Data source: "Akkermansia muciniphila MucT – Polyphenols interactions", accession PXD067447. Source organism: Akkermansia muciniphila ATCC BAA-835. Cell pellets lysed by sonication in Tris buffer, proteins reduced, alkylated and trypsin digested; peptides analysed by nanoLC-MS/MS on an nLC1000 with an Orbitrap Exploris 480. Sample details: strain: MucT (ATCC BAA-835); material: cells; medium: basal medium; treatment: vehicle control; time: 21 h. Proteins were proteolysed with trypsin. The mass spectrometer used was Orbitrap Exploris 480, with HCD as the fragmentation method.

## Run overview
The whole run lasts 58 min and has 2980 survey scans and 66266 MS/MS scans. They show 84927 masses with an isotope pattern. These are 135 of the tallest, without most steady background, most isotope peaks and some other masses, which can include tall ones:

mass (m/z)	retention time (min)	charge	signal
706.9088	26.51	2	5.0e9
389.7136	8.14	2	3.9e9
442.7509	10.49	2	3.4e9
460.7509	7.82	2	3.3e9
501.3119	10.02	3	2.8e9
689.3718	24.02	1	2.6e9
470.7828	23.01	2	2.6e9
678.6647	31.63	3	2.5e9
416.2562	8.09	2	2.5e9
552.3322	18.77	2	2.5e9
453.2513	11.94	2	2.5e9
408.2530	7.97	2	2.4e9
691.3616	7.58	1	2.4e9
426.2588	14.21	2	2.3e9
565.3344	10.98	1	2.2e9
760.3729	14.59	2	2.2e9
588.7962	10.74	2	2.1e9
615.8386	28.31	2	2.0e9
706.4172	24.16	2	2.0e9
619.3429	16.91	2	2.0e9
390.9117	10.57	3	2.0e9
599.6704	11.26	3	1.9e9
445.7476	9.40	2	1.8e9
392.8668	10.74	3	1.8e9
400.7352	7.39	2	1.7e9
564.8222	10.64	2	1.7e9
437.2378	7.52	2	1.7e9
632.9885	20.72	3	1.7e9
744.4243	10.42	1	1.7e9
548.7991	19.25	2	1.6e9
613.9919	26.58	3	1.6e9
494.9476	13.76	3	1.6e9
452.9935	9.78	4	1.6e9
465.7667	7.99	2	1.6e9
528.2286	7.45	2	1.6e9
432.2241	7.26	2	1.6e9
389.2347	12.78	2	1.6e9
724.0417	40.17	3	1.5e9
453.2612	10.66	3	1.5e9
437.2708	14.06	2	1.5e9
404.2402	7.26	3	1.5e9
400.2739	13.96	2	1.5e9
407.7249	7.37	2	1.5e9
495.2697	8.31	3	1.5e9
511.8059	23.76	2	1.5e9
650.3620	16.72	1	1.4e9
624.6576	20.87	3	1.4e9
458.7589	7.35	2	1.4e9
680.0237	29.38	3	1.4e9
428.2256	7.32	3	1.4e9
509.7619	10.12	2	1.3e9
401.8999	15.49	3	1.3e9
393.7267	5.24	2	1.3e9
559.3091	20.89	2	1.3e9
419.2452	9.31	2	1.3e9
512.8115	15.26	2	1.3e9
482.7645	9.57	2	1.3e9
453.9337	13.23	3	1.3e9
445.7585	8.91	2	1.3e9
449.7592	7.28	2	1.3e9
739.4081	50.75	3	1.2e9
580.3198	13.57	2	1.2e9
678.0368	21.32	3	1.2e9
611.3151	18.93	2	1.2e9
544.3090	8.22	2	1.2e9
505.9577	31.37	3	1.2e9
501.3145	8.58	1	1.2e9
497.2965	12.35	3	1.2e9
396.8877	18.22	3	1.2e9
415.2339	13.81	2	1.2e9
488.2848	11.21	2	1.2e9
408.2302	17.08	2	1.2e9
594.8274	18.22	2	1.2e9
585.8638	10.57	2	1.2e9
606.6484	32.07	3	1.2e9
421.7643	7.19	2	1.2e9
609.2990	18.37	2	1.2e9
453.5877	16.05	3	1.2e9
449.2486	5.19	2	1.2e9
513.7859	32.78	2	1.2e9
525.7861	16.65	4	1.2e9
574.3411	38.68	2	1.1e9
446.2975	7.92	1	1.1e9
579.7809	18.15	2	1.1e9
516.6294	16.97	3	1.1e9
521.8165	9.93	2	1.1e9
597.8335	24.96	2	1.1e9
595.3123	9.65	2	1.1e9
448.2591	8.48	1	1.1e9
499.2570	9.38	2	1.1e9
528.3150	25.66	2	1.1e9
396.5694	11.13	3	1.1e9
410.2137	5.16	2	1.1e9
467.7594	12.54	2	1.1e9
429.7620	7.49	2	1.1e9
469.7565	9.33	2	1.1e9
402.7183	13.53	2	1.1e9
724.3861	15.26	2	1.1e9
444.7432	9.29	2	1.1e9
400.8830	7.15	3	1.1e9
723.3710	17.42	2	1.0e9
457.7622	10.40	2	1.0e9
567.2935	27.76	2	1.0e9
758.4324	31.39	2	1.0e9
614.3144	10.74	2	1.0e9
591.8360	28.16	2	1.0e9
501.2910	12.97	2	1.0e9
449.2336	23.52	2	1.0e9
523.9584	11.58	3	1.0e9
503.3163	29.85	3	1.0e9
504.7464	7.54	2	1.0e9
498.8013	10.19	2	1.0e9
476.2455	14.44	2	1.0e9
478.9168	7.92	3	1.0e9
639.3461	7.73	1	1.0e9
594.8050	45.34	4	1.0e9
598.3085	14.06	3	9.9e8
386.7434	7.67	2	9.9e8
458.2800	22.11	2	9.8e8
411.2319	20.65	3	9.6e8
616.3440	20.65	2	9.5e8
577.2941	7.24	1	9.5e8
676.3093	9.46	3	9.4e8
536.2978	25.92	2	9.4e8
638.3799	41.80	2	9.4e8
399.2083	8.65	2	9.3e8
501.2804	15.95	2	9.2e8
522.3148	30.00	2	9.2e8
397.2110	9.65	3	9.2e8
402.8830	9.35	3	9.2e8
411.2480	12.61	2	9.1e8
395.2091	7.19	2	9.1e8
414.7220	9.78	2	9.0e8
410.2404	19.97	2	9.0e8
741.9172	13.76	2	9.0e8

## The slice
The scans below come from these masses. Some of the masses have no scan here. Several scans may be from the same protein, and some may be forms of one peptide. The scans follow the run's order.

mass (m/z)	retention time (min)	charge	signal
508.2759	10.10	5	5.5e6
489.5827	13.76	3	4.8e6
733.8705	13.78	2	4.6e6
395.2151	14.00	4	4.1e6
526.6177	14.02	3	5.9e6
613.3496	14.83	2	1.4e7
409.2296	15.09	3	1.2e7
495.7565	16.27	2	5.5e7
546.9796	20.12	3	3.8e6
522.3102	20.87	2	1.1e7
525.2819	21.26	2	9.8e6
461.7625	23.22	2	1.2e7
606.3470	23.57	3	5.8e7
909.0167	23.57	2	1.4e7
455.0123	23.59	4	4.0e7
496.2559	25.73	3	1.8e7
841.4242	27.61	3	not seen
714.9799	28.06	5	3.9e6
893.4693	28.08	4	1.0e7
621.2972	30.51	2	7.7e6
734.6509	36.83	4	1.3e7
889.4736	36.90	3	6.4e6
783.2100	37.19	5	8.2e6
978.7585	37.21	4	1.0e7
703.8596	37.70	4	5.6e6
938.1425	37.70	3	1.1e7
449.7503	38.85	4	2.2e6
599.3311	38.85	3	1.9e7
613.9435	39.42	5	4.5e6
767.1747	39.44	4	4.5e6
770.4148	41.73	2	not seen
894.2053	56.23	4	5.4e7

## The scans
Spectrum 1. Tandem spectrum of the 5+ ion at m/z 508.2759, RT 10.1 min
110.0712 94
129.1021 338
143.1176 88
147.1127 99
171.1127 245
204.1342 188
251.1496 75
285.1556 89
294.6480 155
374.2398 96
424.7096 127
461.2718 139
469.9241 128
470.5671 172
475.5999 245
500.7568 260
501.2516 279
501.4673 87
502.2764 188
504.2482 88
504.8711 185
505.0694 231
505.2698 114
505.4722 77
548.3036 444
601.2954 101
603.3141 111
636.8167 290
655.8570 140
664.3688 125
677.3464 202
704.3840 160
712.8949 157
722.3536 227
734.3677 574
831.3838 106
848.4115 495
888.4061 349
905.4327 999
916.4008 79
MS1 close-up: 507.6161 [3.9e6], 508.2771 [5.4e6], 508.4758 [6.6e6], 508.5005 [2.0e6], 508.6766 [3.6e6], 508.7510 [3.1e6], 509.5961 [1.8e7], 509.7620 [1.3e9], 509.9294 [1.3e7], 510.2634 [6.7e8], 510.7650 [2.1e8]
Peak labels: no ion series assigned
Leading candidate: unidentified

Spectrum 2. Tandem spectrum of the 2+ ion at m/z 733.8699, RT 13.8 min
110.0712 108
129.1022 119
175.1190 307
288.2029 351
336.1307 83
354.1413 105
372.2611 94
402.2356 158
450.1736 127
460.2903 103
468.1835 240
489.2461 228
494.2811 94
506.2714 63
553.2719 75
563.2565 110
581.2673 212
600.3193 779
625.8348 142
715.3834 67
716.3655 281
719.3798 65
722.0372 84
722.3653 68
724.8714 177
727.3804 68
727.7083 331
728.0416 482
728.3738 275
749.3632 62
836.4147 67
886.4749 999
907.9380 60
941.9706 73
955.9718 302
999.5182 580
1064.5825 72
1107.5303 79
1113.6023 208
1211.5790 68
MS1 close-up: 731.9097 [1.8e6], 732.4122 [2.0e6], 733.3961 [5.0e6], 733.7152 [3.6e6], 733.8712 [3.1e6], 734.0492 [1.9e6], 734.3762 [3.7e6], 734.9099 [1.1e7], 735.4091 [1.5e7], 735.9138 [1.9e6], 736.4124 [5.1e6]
Peak labels:
ion	m/z
y1+	175.12
y8+	886.47
y10+	1113.60
y11++	625.83
b3+	354.14
b4+	468.18
b5+	581.27
b3-H2O+	336.13
b4-H2O+	450.17
b5-H2O+	563.26
a5+	553.27
precursor-H2O++	724.87
immonium H	110.07
Leading candidate: ESHNLPTTGQLNR (90%)
Protein: GTPase Der (der, B2UMV5)

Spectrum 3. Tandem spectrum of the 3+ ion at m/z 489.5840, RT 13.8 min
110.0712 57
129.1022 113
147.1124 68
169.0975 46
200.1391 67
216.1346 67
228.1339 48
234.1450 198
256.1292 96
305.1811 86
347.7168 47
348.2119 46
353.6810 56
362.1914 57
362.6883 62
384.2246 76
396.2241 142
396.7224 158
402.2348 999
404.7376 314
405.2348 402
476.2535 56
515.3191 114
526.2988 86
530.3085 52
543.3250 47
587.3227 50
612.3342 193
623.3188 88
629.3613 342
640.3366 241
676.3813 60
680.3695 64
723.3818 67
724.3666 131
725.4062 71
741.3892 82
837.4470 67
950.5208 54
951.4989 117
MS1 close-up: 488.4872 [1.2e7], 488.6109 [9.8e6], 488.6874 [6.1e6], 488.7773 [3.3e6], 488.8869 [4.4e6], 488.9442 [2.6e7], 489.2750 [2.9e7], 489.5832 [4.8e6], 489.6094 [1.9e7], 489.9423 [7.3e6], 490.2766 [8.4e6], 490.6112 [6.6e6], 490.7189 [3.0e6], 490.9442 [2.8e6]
Peak labels:
ion	m/z
y4+	530.31
y5+	587.32
immonium H	110.07
Leading candidate: ESHNLPTTGQLNR (60%) / EMVRITMVGTDSK (10%) / other (30%)
Protein: GTPase Der (der, B2UMV5), if the peptide is right

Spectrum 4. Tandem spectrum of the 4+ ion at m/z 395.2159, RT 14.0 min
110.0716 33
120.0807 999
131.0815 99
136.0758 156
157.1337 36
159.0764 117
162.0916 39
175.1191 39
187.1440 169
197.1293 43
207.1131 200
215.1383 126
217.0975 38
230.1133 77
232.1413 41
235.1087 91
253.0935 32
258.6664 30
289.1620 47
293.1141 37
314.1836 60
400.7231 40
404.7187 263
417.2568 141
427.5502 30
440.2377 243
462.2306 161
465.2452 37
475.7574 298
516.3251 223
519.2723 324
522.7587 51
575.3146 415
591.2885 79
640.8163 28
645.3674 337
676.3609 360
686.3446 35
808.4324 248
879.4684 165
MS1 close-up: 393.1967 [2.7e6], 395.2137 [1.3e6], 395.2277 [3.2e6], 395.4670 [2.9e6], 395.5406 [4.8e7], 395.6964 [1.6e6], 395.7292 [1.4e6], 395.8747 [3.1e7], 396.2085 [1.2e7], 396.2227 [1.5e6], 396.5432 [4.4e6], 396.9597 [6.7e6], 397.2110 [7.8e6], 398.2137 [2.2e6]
Peak labels:
ion	m/z
y1+	175.12
y7++	400.72
y8++	465.25
y9++	522.76
y10++	591.29
y11++	640.82
y11+++	427.55
b5-H2O+	516.33
b5-H2O++	258.67
a2+	157.13
immonium H	110.07
Leading candidate: IAIVHDEPGVTRDR (90%)
Protein: GTPase Der (der, B2UMV5)
Another precursor seems to contribute: FSAAYEVKNR, 3+, precursor 395.54. Ions: b2+ 235.11, y2+ 289.16, y3+ 417.26, y5+ 645.37, y6+ 808.43, y7+ 879.47

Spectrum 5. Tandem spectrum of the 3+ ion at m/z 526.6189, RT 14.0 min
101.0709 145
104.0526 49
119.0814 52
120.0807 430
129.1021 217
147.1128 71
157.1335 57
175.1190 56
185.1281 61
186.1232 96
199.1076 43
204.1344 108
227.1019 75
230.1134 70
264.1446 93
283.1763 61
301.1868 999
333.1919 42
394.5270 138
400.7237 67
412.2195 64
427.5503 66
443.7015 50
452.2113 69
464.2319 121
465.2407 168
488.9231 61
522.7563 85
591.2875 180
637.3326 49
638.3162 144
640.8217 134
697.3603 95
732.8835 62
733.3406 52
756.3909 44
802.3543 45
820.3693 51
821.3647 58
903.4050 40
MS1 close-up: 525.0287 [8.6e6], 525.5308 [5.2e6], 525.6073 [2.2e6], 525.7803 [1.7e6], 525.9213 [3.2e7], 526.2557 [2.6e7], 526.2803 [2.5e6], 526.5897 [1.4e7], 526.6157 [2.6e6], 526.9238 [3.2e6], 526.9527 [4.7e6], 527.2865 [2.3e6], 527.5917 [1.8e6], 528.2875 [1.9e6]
The same neutral mass as scan 4, in a different charge state and at about the same time. Shared peaks include that scan's y1+, y7++, y8++, y9++, y10++, y11++ and y11+++.
Peak labels:
ion	m/z
y1+	175.12
y7++	400.72
y8++	465.24
y9++	522.76
y10++	591.29
y11++	640.82
y11+++	427.55
y12++	697.36
y13++	732.88
y13+++	488.92
b2+	185.13
a2+	157.13
Leading candidate: IAIVHDEPGVTRDR (99%)
Protein: GTPase Der (der, B2UMV5)
Another precursor seems to contribute: FGKMPDGSTQPEPGK, 3+, precursor 525.92. Ions: y1+ 147.11, y2+ 204.13, y3+ 301.19, b3+ 333.19, b4+ 464.23, y7+ 756.39, b8+ 820.37

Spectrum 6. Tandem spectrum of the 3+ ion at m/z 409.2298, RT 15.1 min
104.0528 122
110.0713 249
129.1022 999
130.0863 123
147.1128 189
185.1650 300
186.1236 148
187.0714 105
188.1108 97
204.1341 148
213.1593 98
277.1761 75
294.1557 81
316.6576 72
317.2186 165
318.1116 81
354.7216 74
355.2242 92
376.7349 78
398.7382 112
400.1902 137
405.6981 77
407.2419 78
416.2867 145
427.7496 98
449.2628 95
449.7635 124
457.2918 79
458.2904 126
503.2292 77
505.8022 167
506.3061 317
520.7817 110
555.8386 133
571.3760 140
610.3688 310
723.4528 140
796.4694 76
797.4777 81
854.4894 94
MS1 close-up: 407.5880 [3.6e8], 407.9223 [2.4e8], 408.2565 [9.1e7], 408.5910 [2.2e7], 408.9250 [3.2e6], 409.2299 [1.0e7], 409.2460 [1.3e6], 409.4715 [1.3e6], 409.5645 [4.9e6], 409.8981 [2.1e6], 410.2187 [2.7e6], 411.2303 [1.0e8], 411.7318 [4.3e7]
Peak labels:
ion	m/z
y1+	147.11
y2+	204.13
y3+	317.22
y4+	416.29
y5++	277.18
y6+	610.37
y7+	723.45
y8+	854.49
y8++	427.75
y10++	520.78
b2+	186.12
b5+	503.23
b8++	405.70
y1-H2O+	129.10
y1-NH3+	130.09
GHV internal	294.16
GEM internal	318.11
IGHV internal	407.24
immonium M	104.05
immonium H	110.07
Leading candidate: GKGEMIGHVLGK (99%)
Protein: Peptidyl-tRNA hydrolase (pth, B2UPQ2)

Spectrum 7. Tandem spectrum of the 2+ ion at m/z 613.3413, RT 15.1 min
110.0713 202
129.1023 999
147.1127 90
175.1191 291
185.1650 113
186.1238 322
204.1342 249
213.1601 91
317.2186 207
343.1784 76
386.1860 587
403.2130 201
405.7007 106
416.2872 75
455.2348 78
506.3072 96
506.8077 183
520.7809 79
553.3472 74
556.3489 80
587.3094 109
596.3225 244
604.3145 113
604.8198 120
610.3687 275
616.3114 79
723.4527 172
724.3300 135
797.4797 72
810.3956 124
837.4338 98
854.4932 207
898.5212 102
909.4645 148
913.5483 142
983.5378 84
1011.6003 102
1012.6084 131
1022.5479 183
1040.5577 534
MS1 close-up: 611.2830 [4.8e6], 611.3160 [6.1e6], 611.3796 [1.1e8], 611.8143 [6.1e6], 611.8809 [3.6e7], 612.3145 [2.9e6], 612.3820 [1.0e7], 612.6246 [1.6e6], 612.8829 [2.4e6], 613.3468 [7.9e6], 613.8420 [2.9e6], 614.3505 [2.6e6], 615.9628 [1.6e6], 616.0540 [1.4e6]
The same neutral mass as scan 6, in a different charge state and at about the same time. The peaks in common include scan 6's y1+, y2+, y3+, y4+, y6+, y7+, y8+ and y10++.
Peak labels:
ion	m/z
y1+	147.11
y2+	204.13
y3+	317.22
y4+	416.29
y5+	553.35
y6+	610.37
y7+	723.45
y8+	854.49
y9+	983.54
y10+	1040.56
y10++	520.78
b2+	186.12
b6+	616.31
b8+	810.40
b8++	405.70
b9+	909.46
b9++	455.23
b10+	1022.55
y1-H2O+	129.10
VL-CO internal	185.17
VL internal	213.16
immonium H	110.07
Leading candidate: GKGEMIGHVLGK (99%)
Protein: Peptidyl-tRNA hydrolase (pth, B2UPQ2)

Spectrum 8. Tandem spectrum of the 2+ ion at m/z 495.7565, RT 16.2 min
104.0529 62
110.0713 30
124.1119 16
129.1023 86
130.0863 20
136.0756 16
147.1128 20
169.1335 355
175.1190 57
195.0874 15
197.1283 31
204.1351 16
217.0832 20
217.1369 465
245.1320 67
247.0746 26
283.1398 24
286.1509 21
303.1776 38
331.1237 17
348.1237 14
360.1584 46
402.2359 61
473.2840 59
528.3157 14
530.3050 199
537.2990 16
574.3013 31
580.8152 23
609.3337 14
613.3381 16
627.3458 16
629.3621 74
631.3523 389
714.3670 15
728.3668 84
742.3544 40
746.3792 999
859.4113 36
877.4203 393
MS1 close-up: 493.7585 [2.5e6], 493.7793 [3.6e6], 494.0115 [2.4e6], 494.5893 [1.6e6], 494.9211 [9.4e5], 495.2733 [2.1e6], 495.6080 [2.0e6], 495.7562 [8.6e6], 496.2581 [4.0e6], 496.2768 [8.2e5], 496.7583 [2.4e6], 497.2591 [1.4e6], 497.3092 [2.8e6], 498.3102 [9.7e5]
Peak labels:
ion	m/z
y1+	175.12
y3+	303.18
y5+	473.28
y6+	530.31
y7+	631.35
y8+	746.38
y9+	877.42
b2+	245.13
b3+	360.16
y3-NH3+	286.15
y7-H2O+	613.34
y8-H2O+	728.37
y9-H2O+	859.41
a2+	217.14
DT internal	217.08
MD internal	247.07
DTGG internal	331.12
MDT internal	348.12
immonium M	104.05
Leading candidate: IMDTGGIGAR (50%) / LMDTGGIGAR (50%)
Protein: GTPase Der (der, B2UMV5)

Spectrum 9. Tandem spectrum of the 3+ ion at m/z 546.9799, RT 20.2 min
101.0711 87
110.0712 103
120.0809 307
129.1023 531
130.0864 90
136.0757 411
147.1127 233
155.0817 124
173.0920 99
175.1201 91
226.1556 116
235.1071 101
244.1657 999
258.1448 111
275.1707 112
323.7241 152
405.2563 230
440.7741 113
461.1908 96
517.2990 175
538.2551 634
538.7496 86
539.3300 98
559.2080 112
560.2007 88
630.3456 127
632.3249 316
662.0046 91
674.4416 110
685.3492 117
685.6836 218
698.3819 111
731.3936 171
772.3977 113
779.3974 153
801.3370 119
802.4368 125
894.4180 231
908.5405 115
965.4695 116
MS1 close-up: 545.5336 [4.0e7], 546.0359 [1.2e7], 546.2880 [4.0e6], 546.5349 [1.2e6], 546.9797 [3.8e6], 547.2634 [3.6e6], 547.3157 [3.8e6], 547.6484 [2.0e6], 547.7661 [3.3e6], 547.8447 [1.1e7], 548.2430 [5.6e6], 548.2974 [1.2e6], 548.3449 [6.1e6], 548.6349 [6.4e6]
Peak labels:
ion	m/z
y1+	147.11
y2+	244.17
y6+	630.35
y7+	731.39
y8+	802.44
b5+	674.44
b7+	908.54
b12++	698.38
y1-H2O+	129.10
y1-NH3+	130.09
y2-H2O+	226.16
immonium Y	136.08
Leading candidate: RLKIYYATTAVDPK (90%)
Protein: GTPase Der (der, B2UMV5)
Another precursor seems to contribute: QADFDLEQK, 2+, precursor 547.26. Ions: y2+ 275.17, y4+ 517.30, y5+ 632.32, y6+ 779.40, y7+ 894.42

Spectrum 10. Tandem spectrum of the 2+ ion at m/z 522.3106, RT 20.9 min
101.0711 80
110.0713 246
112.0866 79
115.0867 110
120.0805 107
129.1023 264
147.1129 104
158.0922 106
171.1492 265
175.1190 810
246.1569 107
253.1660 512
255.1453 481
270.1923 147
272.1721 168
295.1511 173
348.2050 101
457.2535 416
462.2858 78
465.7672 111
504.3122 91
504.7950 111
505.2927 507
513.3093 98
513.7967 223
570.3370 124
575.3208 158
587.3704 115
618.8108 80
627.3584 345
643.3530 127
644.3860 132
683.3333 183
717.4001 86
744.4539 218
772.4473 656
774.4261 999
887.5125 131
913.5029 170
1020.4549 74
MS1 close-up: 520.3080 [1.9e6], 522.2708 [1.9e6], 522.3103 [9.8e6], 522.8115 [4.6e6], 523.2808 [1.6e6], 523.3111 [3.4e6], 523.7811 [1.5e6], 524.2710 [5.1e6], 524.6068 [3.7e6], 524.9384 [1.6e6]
Peak labels:
ion	m/z
y1+	175.12
y2+	272.17
y4+	457.25
y5+	570.34
y6+	627.36
y7+	774.43
y8++	465.77
b2+	270.19
b5+	587.37
b6+	644.39
b7+	772.45
y1-NH3+	158.09
y2-NH3+	255.15
y8-NH3+	913.50
b2-NH3+	253.17
a7+	744.45
precursor-H2O++	513.31
precursor-NH3++	513.80
immonium Q	101.07
immonium R-NH3	112.09
immonium F	120.08
Leading candidate: LRFGIGQPR (99%)
Protein: Peptidyl-tRNA hydrolase (pth, B2UPQ2)

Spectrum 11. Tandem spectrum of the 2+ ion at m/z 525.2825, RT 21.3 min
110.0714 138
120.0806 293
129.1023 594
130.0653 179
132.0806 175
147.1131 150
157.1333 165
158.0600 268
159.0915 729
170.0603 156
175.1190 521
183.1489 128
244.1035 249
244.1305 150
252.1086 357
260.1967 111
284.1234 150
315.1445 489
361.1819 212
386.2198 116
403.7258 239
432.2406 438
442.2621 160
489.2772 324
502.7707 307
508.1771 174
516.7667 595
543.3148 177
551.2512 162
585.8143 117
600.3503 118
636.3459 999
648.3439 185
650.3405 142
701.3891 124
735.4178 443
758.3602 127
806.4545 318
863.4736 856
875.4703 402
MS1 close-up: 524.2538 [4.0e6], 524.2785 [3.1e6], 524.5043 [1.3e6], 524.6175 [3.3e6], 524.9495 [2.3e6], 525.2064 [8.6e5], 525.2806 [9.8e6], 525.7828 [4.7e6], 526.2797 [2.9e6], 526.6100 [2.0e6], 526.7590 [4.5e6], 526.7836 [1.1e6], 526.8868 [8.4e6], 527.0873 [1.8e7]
Peak labels:
ion	m/z
y1+	175.12
y3+	361.18
y4+	489.28
y5+	636.35
y6+	735.42
y7+	806.45
y7++	403.73
y8+	863.47
y8++	432.24
b3+	315.14
precursor-NH3++	516.77
immonium F	120.08
immonium W	159.09
Leading candidate: WGAVFKADR (99%)
Protein: Peptidyl-tRNA hydrolase (pth, B2UPQ2)

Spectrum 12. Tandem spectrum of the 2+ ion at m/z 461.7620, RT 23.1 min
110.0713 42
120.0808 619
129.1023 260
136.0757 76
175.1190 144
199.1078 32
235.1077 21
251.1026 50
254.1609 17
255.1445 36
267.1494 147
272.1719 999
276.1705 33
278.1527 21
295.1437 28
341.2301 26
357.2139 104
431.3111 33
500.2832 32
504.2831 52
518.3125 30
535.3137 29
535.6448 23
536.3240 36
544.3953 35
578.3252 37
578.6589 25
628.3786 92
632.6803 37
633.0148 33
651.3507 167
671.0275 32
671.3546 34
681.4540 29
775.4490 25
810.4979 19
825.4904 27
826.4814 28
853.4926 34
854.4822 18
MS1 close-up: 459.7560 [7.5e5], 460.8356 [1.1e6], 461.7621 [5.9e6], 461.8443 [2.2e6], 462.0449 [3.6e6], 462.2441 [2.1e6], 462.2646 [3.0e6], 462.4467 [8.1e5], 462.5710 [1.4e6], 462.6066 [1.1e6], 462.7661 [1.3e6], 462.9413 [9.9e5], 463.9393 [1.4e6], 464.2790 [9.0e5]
Peak labels:
ion	m/z
y1+	175.12
y2+	272.17
y4+	500.28
y5+	628.38
y6+	775.45
b2+	295.14
b4+	536.32
b5+	651.35
y2-H2O+	254.16
y2-NH3+	255.14
b4-H2O+	518.31
a2+	267.15
FK internal	276.17
KLD internal	357.21
FKLD internal	504.28
immonium F	120.08
Leading candidate: FFKLDPR (99%)
Protein: Peptidyl-tRNA hydrolase (pth, B2UPQ2)

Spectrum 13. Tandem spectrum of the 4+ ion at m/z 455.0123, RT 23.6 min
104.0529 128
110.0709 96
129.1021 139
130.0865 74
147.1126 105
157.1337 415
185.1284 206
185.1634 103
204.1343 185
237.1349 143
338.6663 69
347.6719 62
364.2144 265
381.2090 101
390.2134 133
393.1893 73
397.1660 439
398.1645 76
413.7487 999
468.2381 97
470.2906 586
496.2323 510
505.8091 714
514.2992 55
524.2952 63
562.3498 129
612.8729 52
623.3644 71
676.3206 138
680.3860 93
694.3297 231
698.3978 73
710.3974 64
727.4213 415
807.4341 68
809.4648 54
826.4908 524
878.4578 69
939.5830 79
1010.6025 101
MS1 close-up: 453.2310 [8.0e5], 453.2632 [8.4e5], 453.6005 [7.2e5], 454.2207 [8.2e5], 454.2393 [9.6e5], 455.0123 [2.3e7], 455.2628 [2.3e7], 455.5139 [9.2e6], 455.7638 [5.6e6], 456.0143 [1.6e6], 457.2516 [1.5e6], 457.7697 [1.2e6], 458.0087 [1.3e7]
Peak labels:
ion	m/z
y1+	147.11
y2+	204.13
y5+	514.30
y7+	727.42
y7++	364.21
y8+	826.49
y8++	413.75
y9+	939.58
y9++	470.29
y10+	1010.60
y10++	505.81
y11++	562.35
y12++	612.87
b3+	397.17
b4+	496.23
b6+	694.33
b6++	347.67
b8+	878.46
y1-H2O+	129.10
y1-NH3+	130.09
y7-NH3+	710.40
y8-NH3+	809.46
b6-H2O+	676.32
b6-H2O++	338.67
a4+	468.24
IA-CO internal	157.13
IA internal	185.13
HV internal	237.13
immonium M	104.05
immonium H	110.07
Leading candidate: MQHVPTIAIVGRPNVGK (99%)
Protein: GTPase Der (der, B2UMV5)

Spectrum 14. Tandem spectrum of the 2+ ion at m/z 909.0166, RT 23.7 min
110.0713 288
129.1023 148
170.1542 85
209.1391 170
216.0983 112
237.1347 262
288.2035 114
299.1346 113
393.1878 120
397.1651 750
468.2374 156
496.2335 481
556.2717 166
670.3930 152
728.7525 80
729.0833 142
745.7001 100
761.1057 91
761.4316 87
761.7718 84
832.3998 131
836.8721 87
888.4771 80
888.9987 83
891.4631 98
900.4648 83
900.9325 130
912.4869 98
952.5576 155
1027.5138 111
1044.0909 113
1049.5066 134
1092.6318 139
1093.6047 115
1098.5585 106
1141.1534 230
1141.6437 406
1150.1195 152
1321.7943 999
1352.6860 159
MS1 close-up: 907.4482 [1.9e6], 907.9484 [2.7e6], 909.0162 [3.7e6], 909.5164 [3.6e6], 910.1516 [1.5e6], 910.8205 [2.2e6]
Peak labels:
ion	m/z
y6+	670.39
y13+	1321.79
b3+	397.17
b4+	496.23
y1-H2O+	129.10
a4+	468.24
immonium H	110.07
Leading candidate: MQHVPTIAIVGRPNVGK (60%) / other (40%)
Protein: GTPase Der (der, B2UMV5), if the peptide is right

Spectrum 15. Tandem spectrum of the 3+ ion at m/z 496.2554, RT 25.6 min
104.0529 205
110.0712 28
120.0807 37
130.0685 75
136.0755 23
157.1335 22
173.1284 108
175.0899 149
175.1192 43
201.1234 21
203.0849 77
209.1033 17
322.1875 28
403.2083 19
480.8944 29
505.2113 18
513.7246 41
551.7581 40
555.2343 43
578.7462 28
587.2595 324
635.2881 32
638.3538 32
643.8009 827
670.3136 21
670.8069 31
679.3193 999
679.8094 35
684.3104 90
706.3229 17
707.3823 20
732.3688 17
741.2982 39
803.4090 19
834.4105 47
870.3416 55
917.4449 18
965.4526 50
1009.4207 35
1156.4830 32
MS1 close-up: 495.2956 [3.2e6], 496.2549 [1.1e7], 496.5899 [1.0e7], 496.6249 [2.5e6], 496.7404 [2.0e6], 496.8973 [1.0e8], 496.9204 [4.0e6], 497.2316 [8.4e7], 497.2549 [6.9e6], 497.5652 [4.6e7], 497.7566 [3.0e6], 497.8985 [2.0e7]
Peak labels:
ion	m/z
y1+	175.12
y7+	834.41
y8+	965.45
y9++	551.76
b2+	201.12
a2+	173.13
immonium M	104.05
immonium H	110.07
immonium F	120.08
Leading candidate: SLIAHMGTQEFPR (90%)
Protein: Peptidyl-tRNA hydrolase (pth, B2UPQ2)

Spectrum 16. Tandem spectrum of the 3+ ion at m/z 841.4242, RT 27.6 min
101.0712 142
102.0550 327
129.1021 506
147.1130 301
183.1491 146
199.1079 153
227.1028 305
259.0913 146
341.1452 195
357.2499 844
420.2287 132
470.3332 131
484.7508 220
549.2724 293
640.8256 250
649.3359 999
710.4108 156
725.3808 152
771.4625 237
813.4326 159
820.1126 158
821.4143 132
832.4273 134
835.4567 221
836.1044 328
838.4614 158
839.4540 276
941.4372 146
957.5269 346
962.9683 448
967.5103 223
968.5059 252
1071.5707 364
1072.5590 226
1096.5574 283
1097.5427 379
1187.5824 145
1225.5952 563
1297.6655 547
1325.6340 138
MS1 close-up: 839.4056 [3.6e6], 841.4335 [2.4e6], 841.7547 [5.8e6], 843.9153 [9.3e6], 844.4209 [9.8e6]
Peak labels:
ion	m/z
y1+	147.11
y3+	357.25
y4+	470.33
y7+	771.46
y9+	957.53
y10+	1071.57
y12+	1297.67
y12++	649.34
b7+	725.38
b8+	838.46
b9+	967.51
b10+	1096.56
b11+	1225.60
y1-H2O+	129.10
y12-NH3++	640.83
a2+	101.07
EP-CO internal	199.11
EP internal	227.10
EE internal	259.09
PEN internal	341.15
PLKEEL internal	710.41
immonium E	102.06
b9+ M+1	968.51
Leading candidate: GAPLKEELEEEPENGEETALPIK (99%)
Protein: GTPase Der (der, B2UMV5)

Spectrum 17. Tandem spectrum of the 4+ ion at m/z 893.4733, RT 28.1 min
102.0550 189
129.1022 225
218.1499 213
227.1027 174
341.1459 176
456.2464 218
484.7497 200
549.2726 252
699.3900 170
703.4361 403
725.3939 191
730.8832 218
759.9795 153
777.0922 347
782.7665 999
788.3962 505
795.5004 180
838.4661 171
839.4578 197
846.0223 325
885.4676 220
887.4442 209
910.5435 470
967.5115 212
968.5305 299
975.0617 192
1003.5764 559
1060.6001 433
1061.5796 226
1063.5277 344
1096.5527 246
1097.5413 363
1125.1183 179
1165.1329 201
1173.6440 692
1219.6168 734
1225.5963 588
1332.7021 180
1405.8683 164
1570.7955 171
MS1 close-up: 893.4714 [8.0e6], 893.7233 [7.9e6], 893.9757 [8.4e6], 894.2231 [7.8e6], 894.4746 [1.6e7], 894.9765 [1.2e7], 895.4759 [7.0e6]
Relative to scan 16, the neutral mass is about 1048.61 Da heavier. The peaks in common include that scan's b8+, b9+, b10+ and b11+. Shifted by that mass, divided by the ion's charge: that scan's y3+ to 1405.87 (y14+ here), y12++ to 1173.64 (y23++ here).
Peak labels:
ion	m/z
y7+	699.39
y14+	1405.87
y14++	703.44
y15++	759.98
y16++	795.50
y17++	846.02
y18++	910.54
y19++	975.06
y20++	1003.58
y21++	1060.60
y22++	1125.12
y23++	1173.64
y23+++	782.77
b8+	838.47
b9+	967.51
b10+	1096.55
b11+	1225.60
y1-H2O+	129.10
y23-NH3++	1165.13
EP internal	227.10
PEN internal	341.15
immonium E	102.06
Leading candidate: GAPLKEELEEEPENGEETALPIKVAVVGRPNAGK (90%)
Protein: GTPase Der (der, B2UMV5)

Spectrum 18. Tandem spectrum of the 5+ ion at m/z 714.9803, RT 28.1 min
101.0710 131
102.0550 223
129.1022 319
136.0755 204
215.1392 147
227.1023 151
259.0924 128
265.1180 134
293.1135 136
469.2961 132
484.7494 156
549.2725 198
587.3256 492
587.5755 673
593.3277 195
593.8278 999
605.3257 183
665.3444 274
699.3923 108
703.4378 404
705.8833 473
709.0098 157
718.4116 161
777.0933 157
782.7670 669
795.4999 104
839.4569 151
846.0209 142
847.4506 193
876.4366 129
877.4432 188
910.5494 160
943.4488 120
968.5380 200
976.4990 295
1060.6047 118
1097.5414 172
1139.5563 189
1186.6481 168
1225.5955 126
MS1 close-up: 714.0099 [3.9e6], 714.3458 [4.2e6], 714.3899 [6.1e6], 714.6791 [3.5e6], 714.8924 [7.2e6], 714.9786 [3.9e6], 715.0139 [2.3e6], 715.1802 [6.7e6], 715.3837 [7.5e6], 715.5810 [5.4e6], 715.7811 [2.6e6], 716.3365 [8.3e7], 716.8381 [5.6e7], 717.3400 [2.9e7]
Same neutral mass as scan 17, at another charge and at about the same time. The peaks in common include that scan's b11+, y7+, y14++, y16++, y17++, y18++, y21++ and y23+++.
Peak labels:
ion	m/z
y7+	699.39
y14++	703.44
y14+++	469.30
y16++	795.50
y17++	846.02
y18++	910.55
y21++	1060.60
y23+++	782.77
b11+	1225.60
y1-H2O+	129.10
a2+	101.07
immonium E	102.06
Leading candidate: GAPLKEELEEEPENGEETALPIKVAVVGRPNAGK (60%) / other (40%)
Protein: GTPase Der (der, B2UMV5), if the peptide is right

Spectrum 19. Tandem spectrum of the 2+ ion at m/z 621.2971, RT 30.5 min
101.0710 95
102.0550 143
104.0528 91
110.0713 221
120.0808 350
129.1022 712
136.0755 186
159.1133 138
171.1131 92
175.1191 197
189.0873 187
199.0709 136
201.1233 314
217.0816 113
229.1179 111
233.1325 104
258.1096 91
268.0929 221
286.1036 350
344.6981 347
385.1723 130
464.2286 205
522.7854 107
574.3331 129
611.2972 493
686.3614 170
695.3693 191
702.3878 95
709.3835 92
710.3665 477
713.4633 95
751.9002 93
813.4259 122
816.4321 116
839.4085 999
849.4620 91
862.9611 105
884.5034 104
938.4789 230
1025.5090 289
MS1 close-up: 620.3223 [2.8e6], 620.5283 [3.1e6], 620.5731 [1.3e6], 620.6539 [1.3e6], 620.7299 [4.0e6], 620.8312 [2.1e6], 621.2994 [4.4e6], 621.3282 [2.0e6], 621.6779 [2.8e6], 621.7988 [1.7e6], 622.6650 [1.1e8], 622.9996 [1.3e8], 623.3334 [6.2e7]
Peak labels:
ion	m/z
y1+	175.12
y4+	464.23
y5+	611.30
y6+	710.37
y7+	839.41
y8+	938.48
y9+	1025.51
b2+	217.08
b2-H2O+	199.07
b3-H2O+	286.10
b4-H2O+	385.17
a2+	189.09
VE-CO internal	201.12
VE internal	229.12
immonium E	102.06
immonium M	104.05
immonium F	120.08
Leading candidate: DTSVEVFSAMR (99%)
Protein: GTPase Der (der, B2UMV5)

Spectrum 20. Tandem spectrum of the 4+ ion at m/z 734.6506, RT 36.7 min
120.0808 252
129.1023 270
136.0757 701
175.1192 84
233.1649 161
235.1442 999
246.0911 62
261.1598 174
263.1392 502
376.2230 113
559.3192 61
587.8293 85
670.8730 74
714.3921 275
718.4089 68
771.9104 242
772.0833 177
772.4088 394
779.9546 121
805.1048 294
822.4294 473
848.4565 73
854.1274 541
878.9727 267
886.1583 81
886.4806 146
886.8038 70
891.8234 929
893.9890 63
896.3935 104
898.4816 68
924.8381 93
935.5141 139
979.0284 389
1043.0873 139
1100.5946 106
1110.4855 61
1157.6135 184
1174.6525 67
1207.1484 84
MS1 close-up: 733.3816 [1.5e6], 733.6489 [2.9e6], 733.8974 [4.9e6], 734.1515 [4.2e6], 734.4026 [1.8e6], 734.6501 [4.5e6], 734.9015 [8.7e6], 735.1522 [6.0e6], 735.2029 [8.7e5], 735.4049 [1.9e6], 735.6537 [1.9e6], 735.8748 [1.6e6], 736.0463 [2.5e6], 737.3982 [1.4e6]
Peak labels:
ion	m/z
y1+	175.12
y10++	670.87
y11++	714.39
y12++	771.91
y13++	822.43
y14++	878.97
y15++	935.51
y16++	979.03
y17++	1043.09
y18++	1100.59
y19++	1157.61
y19+++	772.08
y20++	1207.15
y20+++	805.10
y21+++	854.13
y22+++	891.82
y23+++	924.84
b2+	263.14
b3+	376.22
a2+	235.14
LF-CO internal	233.16
LF internal	261.16
immonium F	120.08
immonium Y	136.08
y12++ M+1	772.41
Leading candidate: YVLFVNDKSLLTDSYSQYLRNKIR (99%)
Protein: GTPase Der (der, B2UMV5)

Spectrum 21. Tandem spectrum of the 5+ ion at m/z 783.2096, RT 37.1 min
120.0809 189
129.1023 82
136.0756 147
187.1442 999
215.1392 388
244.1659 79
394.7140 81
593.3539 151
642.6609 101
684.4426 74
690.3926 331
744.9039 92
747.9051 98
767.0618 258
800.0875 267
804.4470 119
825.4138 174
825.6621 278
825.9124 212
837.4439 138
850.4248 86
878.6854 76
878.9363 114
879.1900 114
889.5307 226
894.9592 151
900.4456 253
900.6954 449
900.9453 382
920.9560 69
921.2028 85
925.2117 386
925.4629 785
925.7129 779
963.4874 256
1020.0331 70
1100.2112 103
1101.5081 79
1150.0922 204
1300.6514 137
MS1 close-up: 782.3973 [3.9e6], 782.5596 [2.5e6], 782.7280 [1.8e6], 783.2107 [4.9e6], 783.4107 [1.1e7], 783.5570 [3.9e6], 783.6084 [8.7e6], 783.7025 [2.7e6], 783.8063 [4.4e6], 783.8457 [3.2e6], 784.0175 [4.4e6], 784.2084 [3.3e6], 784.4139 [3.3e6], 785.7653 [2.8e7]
Peak labels:
ion	m/z
y7++	394.71
y13++	744.90
y15++	837.44
y16++	894.96
y17++	963.49
y17+++	642.66
y18++	1020.03
y20++	1150.09
y20+++	767.06
y21+++	800.09
b2+	215.14
a2+	187.14
immonium Y	136.08
Leading candidate: TIVSNVAGTTRDAIDVPYLHDGQPYVLIDTAGMRPR (90%)
Protein: GTPase Der (der, B2UMV5)

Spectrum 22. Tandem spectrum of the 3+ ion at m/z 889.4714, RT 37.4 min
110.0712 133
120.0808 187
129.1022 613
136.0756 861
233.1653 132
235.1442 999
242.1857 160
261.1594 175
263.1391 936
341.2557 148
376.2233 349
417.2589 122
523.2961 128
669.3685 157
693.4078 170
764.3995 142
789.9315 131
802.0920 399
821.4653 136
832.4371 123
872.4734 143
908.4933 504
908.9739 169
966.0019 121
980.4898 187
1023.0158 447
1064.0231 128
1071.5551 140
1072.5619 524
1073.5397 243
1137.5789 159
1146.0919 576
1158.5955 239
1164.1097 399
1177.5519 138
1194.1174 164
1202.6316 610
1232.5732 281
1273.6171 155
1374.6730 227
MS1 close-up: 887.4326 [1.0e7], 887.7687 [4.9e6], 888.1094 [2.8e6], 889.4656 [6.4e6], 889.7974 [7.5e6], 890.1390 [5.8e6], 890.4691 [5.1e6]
Relative to scan 20, the neutral mass is about 269.18 Da lighter. Recurring here: that scan's b2+ and b3+. Shifted by that mass, divided by the ion's charge: scan 20's y18++ to 966.00 (y16++ here), y19++ to 1023.02 (y17++ here), y20++ to 1072.56 (y18++ here), y21+++ to 764.40 (y19+++ here), y22+++ to 802.09 (y20+++ here).
Peak labels:
ion	m/z
y2+	261.16
y3+	417.26
y5+	693.41
y6+	821.47
y7+	908.49
y8+	1071.56
y9+	1158.60
y10+	1273.62
y11+	1374.67
y16++	966.00
y17++	1023.02
y18++	1072.56
y19++	1146.09
y19+++	764.40
y20++	1202.63
y20+++	802.09
b2+	263.14
b3+	376.22
b4+	523.30
y1-H2O+	129.10
y18-NH3++	1064.02
y19-NH3++	1137.58
y20-NH3++	1194.12
a2+	235.14
immonium F	120.08
immonium Y	136.08
Leading candidate: YVLFVNDKSLLTDSYSQYLRNK (99%)
Protein: GTPase Der (der, B2UMV5)

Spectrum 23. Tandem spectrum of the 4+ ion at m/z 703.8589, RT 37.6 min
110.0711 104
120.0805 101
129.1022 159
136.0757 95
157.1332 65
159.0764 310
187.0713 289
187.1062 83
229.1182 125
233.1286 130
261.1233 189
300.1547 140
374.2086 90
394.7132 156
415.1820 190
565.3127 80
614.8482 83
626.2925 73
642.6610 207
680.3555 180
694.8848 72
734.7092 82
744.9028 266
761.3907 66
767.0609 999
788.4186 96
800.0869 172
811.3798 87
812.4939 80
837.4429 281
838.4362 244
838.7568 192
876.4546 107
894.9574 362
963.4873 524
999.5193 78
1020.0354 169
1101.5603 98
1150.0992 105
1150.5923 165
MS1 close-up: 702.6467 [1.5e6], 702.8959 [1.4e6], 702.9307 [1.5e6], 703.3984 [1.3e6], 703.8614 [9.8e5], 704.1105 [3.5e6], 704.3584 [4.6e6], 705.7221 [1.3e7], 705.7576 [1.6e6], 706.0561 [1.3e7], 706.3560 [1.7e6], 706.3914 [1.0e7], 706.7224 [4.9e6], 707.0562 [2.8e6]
Against scan 21, this peptide measures about 1099.61 Da lighter. Recurring here: that scan's y13++, y15++, y16++, y17++, y17+++, y18++, y20+++ and y21+++.
Peak labels:
ion	m/z
y7+	788.42
y7++	394.71
y10++	565.31
y11++	614.85
y13++	744.90
y15++	837.44
y16++	894.96
y17++	963.49
y17+++	642.66
y18++	1020.04
y18+++	680.36
y19++	1101.56
y19+++	734.71
y20+++	767.06
y21+++	800.09
b2+	187.07
b3+	300.15
b4+	415.18
a2+	159.08
ID internal	229.12
PY-CO internal	233.13
PY internal	261.12
PYL internal	374.21
PYLHD internal	626.29
immonium H	110.07
immonium Y	136.08
Leading candidate: DAIDVPYLHDGQPYVLIDTAGMRPR (99%)
Protein: GTPase Der (der, B2UMV5)

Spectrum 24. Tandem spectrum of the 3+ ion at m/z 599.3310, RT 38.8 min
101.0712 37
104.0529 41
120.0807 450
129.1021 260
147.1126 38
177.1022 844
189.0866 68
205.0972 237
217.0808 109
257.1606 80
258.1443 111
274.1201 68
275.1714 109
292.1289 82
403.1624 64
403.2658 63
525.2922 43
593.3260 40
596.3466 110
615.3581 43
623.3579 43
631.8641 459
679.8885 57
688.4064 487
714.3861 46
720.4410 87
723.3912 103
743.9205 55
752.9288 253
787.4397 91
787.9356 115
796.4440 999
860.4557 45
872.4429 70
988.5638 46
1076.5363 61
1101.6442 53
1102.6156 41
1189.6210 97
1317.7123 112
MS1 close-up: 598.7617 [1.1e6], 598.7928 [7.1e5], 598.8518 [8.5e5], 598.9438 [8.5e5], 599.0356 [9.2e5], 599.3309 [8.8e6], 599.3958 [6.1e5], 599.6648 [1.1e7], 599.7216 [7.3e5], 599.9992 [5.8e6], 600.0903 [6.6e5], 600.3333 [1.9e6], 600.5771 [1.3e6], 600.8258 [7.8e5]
Peak labels:
ion	m/z
y1+	147.11
y2+	275.17
y3+	403.27
y6+	720.44
y10++	596.35
y11++	631.86
y12++	688.41
y13++	752.93
y14++	796.44
b2+	205.10
b3+	292.13
b10+	1076.54
y1-H2O+	129.10
y2-H2O+	257.16
y2-NH3+	258.14
y12-NH3++	679.89
y13-H2O++	743.92
y14-H2O++	787.44
y14-NH3++	787.94
b3-H2O+	274.12
b4-H2O+	403.16
a2+	177.10
precursor-H2O+++	593.33
SE-CO internal	189.09
SE internal	217.08
immonium Q	101.07
immonium F	120.08
Leading candidate: GFSELASRLDGFLKQK (99%)
Protein: GTPase Der (der, B2UMV5)

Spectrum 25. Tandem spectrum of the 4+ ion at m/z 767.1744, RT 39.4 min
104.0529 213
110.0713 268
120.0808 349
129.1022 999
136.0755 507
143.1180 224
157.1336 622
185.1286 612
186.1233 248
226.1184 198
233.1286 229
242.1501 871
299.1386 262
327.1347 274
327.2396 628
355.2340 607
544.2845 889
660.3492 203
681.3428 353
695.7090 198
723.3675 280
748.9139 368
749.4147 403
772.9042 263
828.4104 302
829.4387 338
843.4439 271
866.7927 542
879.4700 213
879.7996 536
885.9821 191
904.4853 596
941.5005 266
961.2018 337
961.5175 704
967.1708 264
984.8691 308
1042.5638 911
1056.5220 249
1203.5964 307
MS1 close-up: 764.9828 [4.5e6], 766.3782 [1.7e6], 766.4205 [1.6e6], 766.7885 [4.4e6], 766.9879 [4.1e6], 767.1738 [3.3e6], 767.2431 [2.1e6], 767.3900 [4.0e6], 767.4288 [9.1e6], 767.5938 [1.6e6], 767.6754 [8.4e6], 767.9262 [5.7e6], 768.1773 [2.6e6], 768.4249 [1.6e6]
Peak labels:
ion	m/z
y5+	544.28
y6+	681.34
y7+	828.41
y8+	941.50
y9+	1056.52
y10+	1203.60
y12++	723.37
y13++	772.90
y14++	829.44
y15++	885.98
y18++	1042.56
y23+++	866.79
y24+++	904.49
y27+++	984.87
b2+	185.13
b3+	242.15
b4+	355.23
a2+	157.13
a4+	327.24
GK internal	186.12
immonium H	110.07
immonium F	120.08
Leading candidate: IAGIIAEEGKPCIIIVNKFDLFHPNASR (99%)
Protein: GTPase Der (der, B2UMV5)

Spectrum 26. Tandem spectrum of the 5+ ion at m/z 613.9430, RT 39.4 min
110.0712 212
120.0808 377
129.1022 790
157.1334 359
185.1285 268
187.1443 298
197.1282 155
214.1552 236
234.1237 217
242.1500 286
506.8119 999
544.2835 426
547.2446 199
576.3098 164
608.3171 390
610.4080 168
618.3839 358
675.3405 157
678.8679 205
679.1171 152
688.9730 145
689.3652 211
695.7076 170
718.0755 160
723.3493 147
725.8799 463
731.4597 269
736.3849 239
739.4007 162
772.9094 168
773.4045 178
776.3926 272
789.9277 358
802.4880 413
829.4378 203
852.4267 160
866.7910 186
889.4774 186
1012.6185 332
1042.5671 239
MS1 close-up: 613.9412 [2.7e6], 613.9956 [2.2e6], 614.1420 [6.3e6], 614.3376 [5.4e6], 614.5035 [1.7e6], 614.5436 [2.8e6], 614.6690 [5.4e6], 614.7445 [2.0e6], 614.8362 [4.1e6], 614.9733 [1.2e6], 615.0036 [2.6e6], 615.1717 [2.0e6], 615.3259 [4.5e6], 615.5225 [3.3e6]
The same neutral mass as scan 25, at another charge and at about the same time. Recurring here: scan 25's b2+, b3+, y5+, y13++, y14++, y18++ and y23+++.
Peak labels:
ion	m/z
y5+	544.28
y13++	772.91
y14++	829.44
y18++	1042.57
y23+++	866.79
b2+	185.13
b3+	242.15
a2+	157.13
a3+	214.16
immonium H	110.07
immonium F	120.08
y13++ M+1	773.40
Leading candidate: IAGIIAEEGKPCIIIVNKFDLFHPNASR (90%)
Protein: GTPase Der (der, B2UMV5)
Another precursor seems to contribute: NFKAEVYVLTKEEGGR, 3+, precursor 613.99. Ions: y5+ 547.24, y6+ 675.34, b6+ 689.37, y7+ 776.39, b7+ 852.43, y8+ 889.48

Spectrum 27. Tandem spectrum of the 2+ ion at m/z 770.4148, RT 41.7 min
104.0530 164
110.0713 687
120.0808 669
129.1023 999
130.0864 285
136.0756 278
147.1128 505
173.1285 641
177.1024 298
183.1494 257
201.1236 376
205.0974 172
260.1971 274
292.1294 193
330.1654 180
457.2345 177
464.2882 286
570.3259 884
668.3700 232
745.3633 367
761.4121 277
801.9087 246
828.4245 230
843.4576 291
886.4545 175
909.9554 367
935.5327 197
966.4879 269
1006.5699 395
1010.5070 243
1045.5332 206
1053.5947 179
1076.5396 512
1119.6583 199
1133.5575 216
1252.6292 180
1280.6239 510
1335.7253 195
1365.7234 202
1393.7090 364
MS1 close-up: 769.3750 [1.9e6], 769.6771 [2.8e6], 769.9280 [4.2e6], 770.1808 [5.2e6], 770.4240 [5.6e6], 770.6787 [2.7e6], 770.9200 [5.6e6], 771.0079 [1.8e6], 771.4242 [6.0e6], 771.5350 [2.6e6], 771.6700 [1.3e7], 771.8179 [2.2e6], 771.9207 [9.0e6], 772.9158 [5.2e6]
Compared with scan 24, this peptide measures about 256.16 Da lighter. Shared peaks include scan 24's b2+, b3+, b10+ and y1+. Shifted by that mass, divided by the ion's charge: scan 24's y6+ to 464.29 (y4+ here), y14++ to 668.37 (y12++ here).
Peak labels:
ion	m/z
y1+	147.11
y2+	260.20
y4+	464.29
y8+	935.53
y9+	1006.57
y10+	1119.66
y12+	1335.73
y12++	668.37
b2+	205.10
b3+	292.13
b10+	1076.54
b11+	1133.56
b12+	1280.62
b13+	1393.71
y1-H2O+	129.10
y1-NH3+	130.09
a2+	177.10
a12+	1252.63
a13+	1365.72
precursor-H2O++	761.41
immonium F	120.08
Leading candidate: GFSELASRLDGFLK (99%)
Protein: GTPase Der (der, B2UMV5)
Another precursor seems to contribute: SLEAKLEDIRNLLIYNHPISSVPPATGK, 4+, precursor 769.68. Ions: b2+ 201.12, b3+ 330.17, y6+ 570.33, y9+ 843.46, b8+ 886.45, y11+ 1053.59

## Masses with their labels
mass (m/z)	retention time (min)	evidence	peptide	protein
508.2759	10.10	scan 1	no label	-
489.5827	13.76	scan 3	ESHNLPTTGQLNR (uncertain)	der, if the peptide is right
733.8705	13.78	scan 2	ESHNLPTTGQLNR	der
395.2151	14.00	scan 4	IAIVHDEPGVTRDR	der
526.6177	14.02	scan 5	IAIVHDEPGVTRDR	der
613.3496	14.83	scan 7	GKGEMIGHVLGK	pth
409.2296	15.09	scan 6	GKGEMIGHVLGK	pth
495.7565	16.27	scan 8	IMDTGGIGAR (I or L uncertain)	der
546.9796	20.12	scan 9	RLKIYYATTAVDPK	der
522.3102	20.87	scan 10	LRFGIGQPR	pth
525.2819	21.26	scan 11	WGAVFKADR	pth
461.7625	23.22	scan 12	FFKLDPR	pth
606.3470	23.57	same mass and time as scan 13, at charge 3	MQHVPTIAIVGRPNVGK	der
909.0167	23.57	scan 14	MQHVPTIAIVGRPNVGK (uncertain)	der, if the peptide is right
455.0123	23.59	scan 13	MQHVPTIAIVGRPNVGK	der
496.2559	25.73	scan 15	SLIAHMGTQEFPR	pth
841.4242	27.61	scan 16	GAPLKEELEEEPENGEETALPIK	der
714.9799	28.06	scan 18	GAPLKEELEEEPENGEETALPIKVAVVGRPNAGK (uncertain)	der, if the peptide is right
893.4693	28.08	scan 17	GAPLKEELEEEPENGEETALPIKVAVVGRPNAGK	der
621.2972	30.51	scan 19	DTSVEVFSAMR	der
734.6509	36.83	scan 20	YVLFVNDKSLLTDSYSQYLRNKIR	der
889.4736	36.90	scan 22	YVLFVNDKSLLTDSYSQYLRNK	der
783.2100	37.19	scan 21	TIVSNVAGTTRDAIDVPYLHDGQPYVLIDTAGMRPR	der
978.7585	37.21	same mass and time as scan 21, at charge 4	TIVSNVAGTTRDAIDVPYLHDGQPYVLIDTAGMRPR	der
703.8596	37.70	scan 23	DAIDVPYLHDGQPYVLIDTAGMRPR	der
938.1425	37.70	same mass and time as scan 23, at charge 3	DAIDVPYLHDGQPYVLIDTAGMRPR	der
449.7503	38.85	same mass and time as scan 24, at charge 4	GFSELASRLDGFLKQK	der
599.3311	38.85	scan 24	GFSELASRLDGFLKQK	der
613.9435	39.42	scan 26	IAGIIAEEGKPCIIIVNKFDLFHPNASR	der
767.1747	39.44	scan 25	IAGIIAEEGKPCIIIVNKFDLFHPNASR	der
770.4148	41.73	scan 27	GFSELASRLDGFLK	der
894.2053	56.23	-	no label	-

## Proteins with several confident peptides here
- Scans 2, 4, 5, 8, 9, 13, 16, 17, 19, 20, 21, 22, 23, 24, 25, 26 and 27: 15 peptides of GTPase Der (der, B2UMV5). These scans cover residues 1-17, 29-42, 56-65, 153-202, 215-250, 254-264, 292-319, 366-378, 398-411 and 420-443 of its 464 residues. Scans 3, 14 and 18 may belong here too.
- Scans 6, 7, 10, 11, 12 and 15: 5 peptides of Peptidyl-tRNA hydrolase (pth, B2UPQ2). These scans cover residues 37-45, 79-85 and 117-150 of its 190 residues.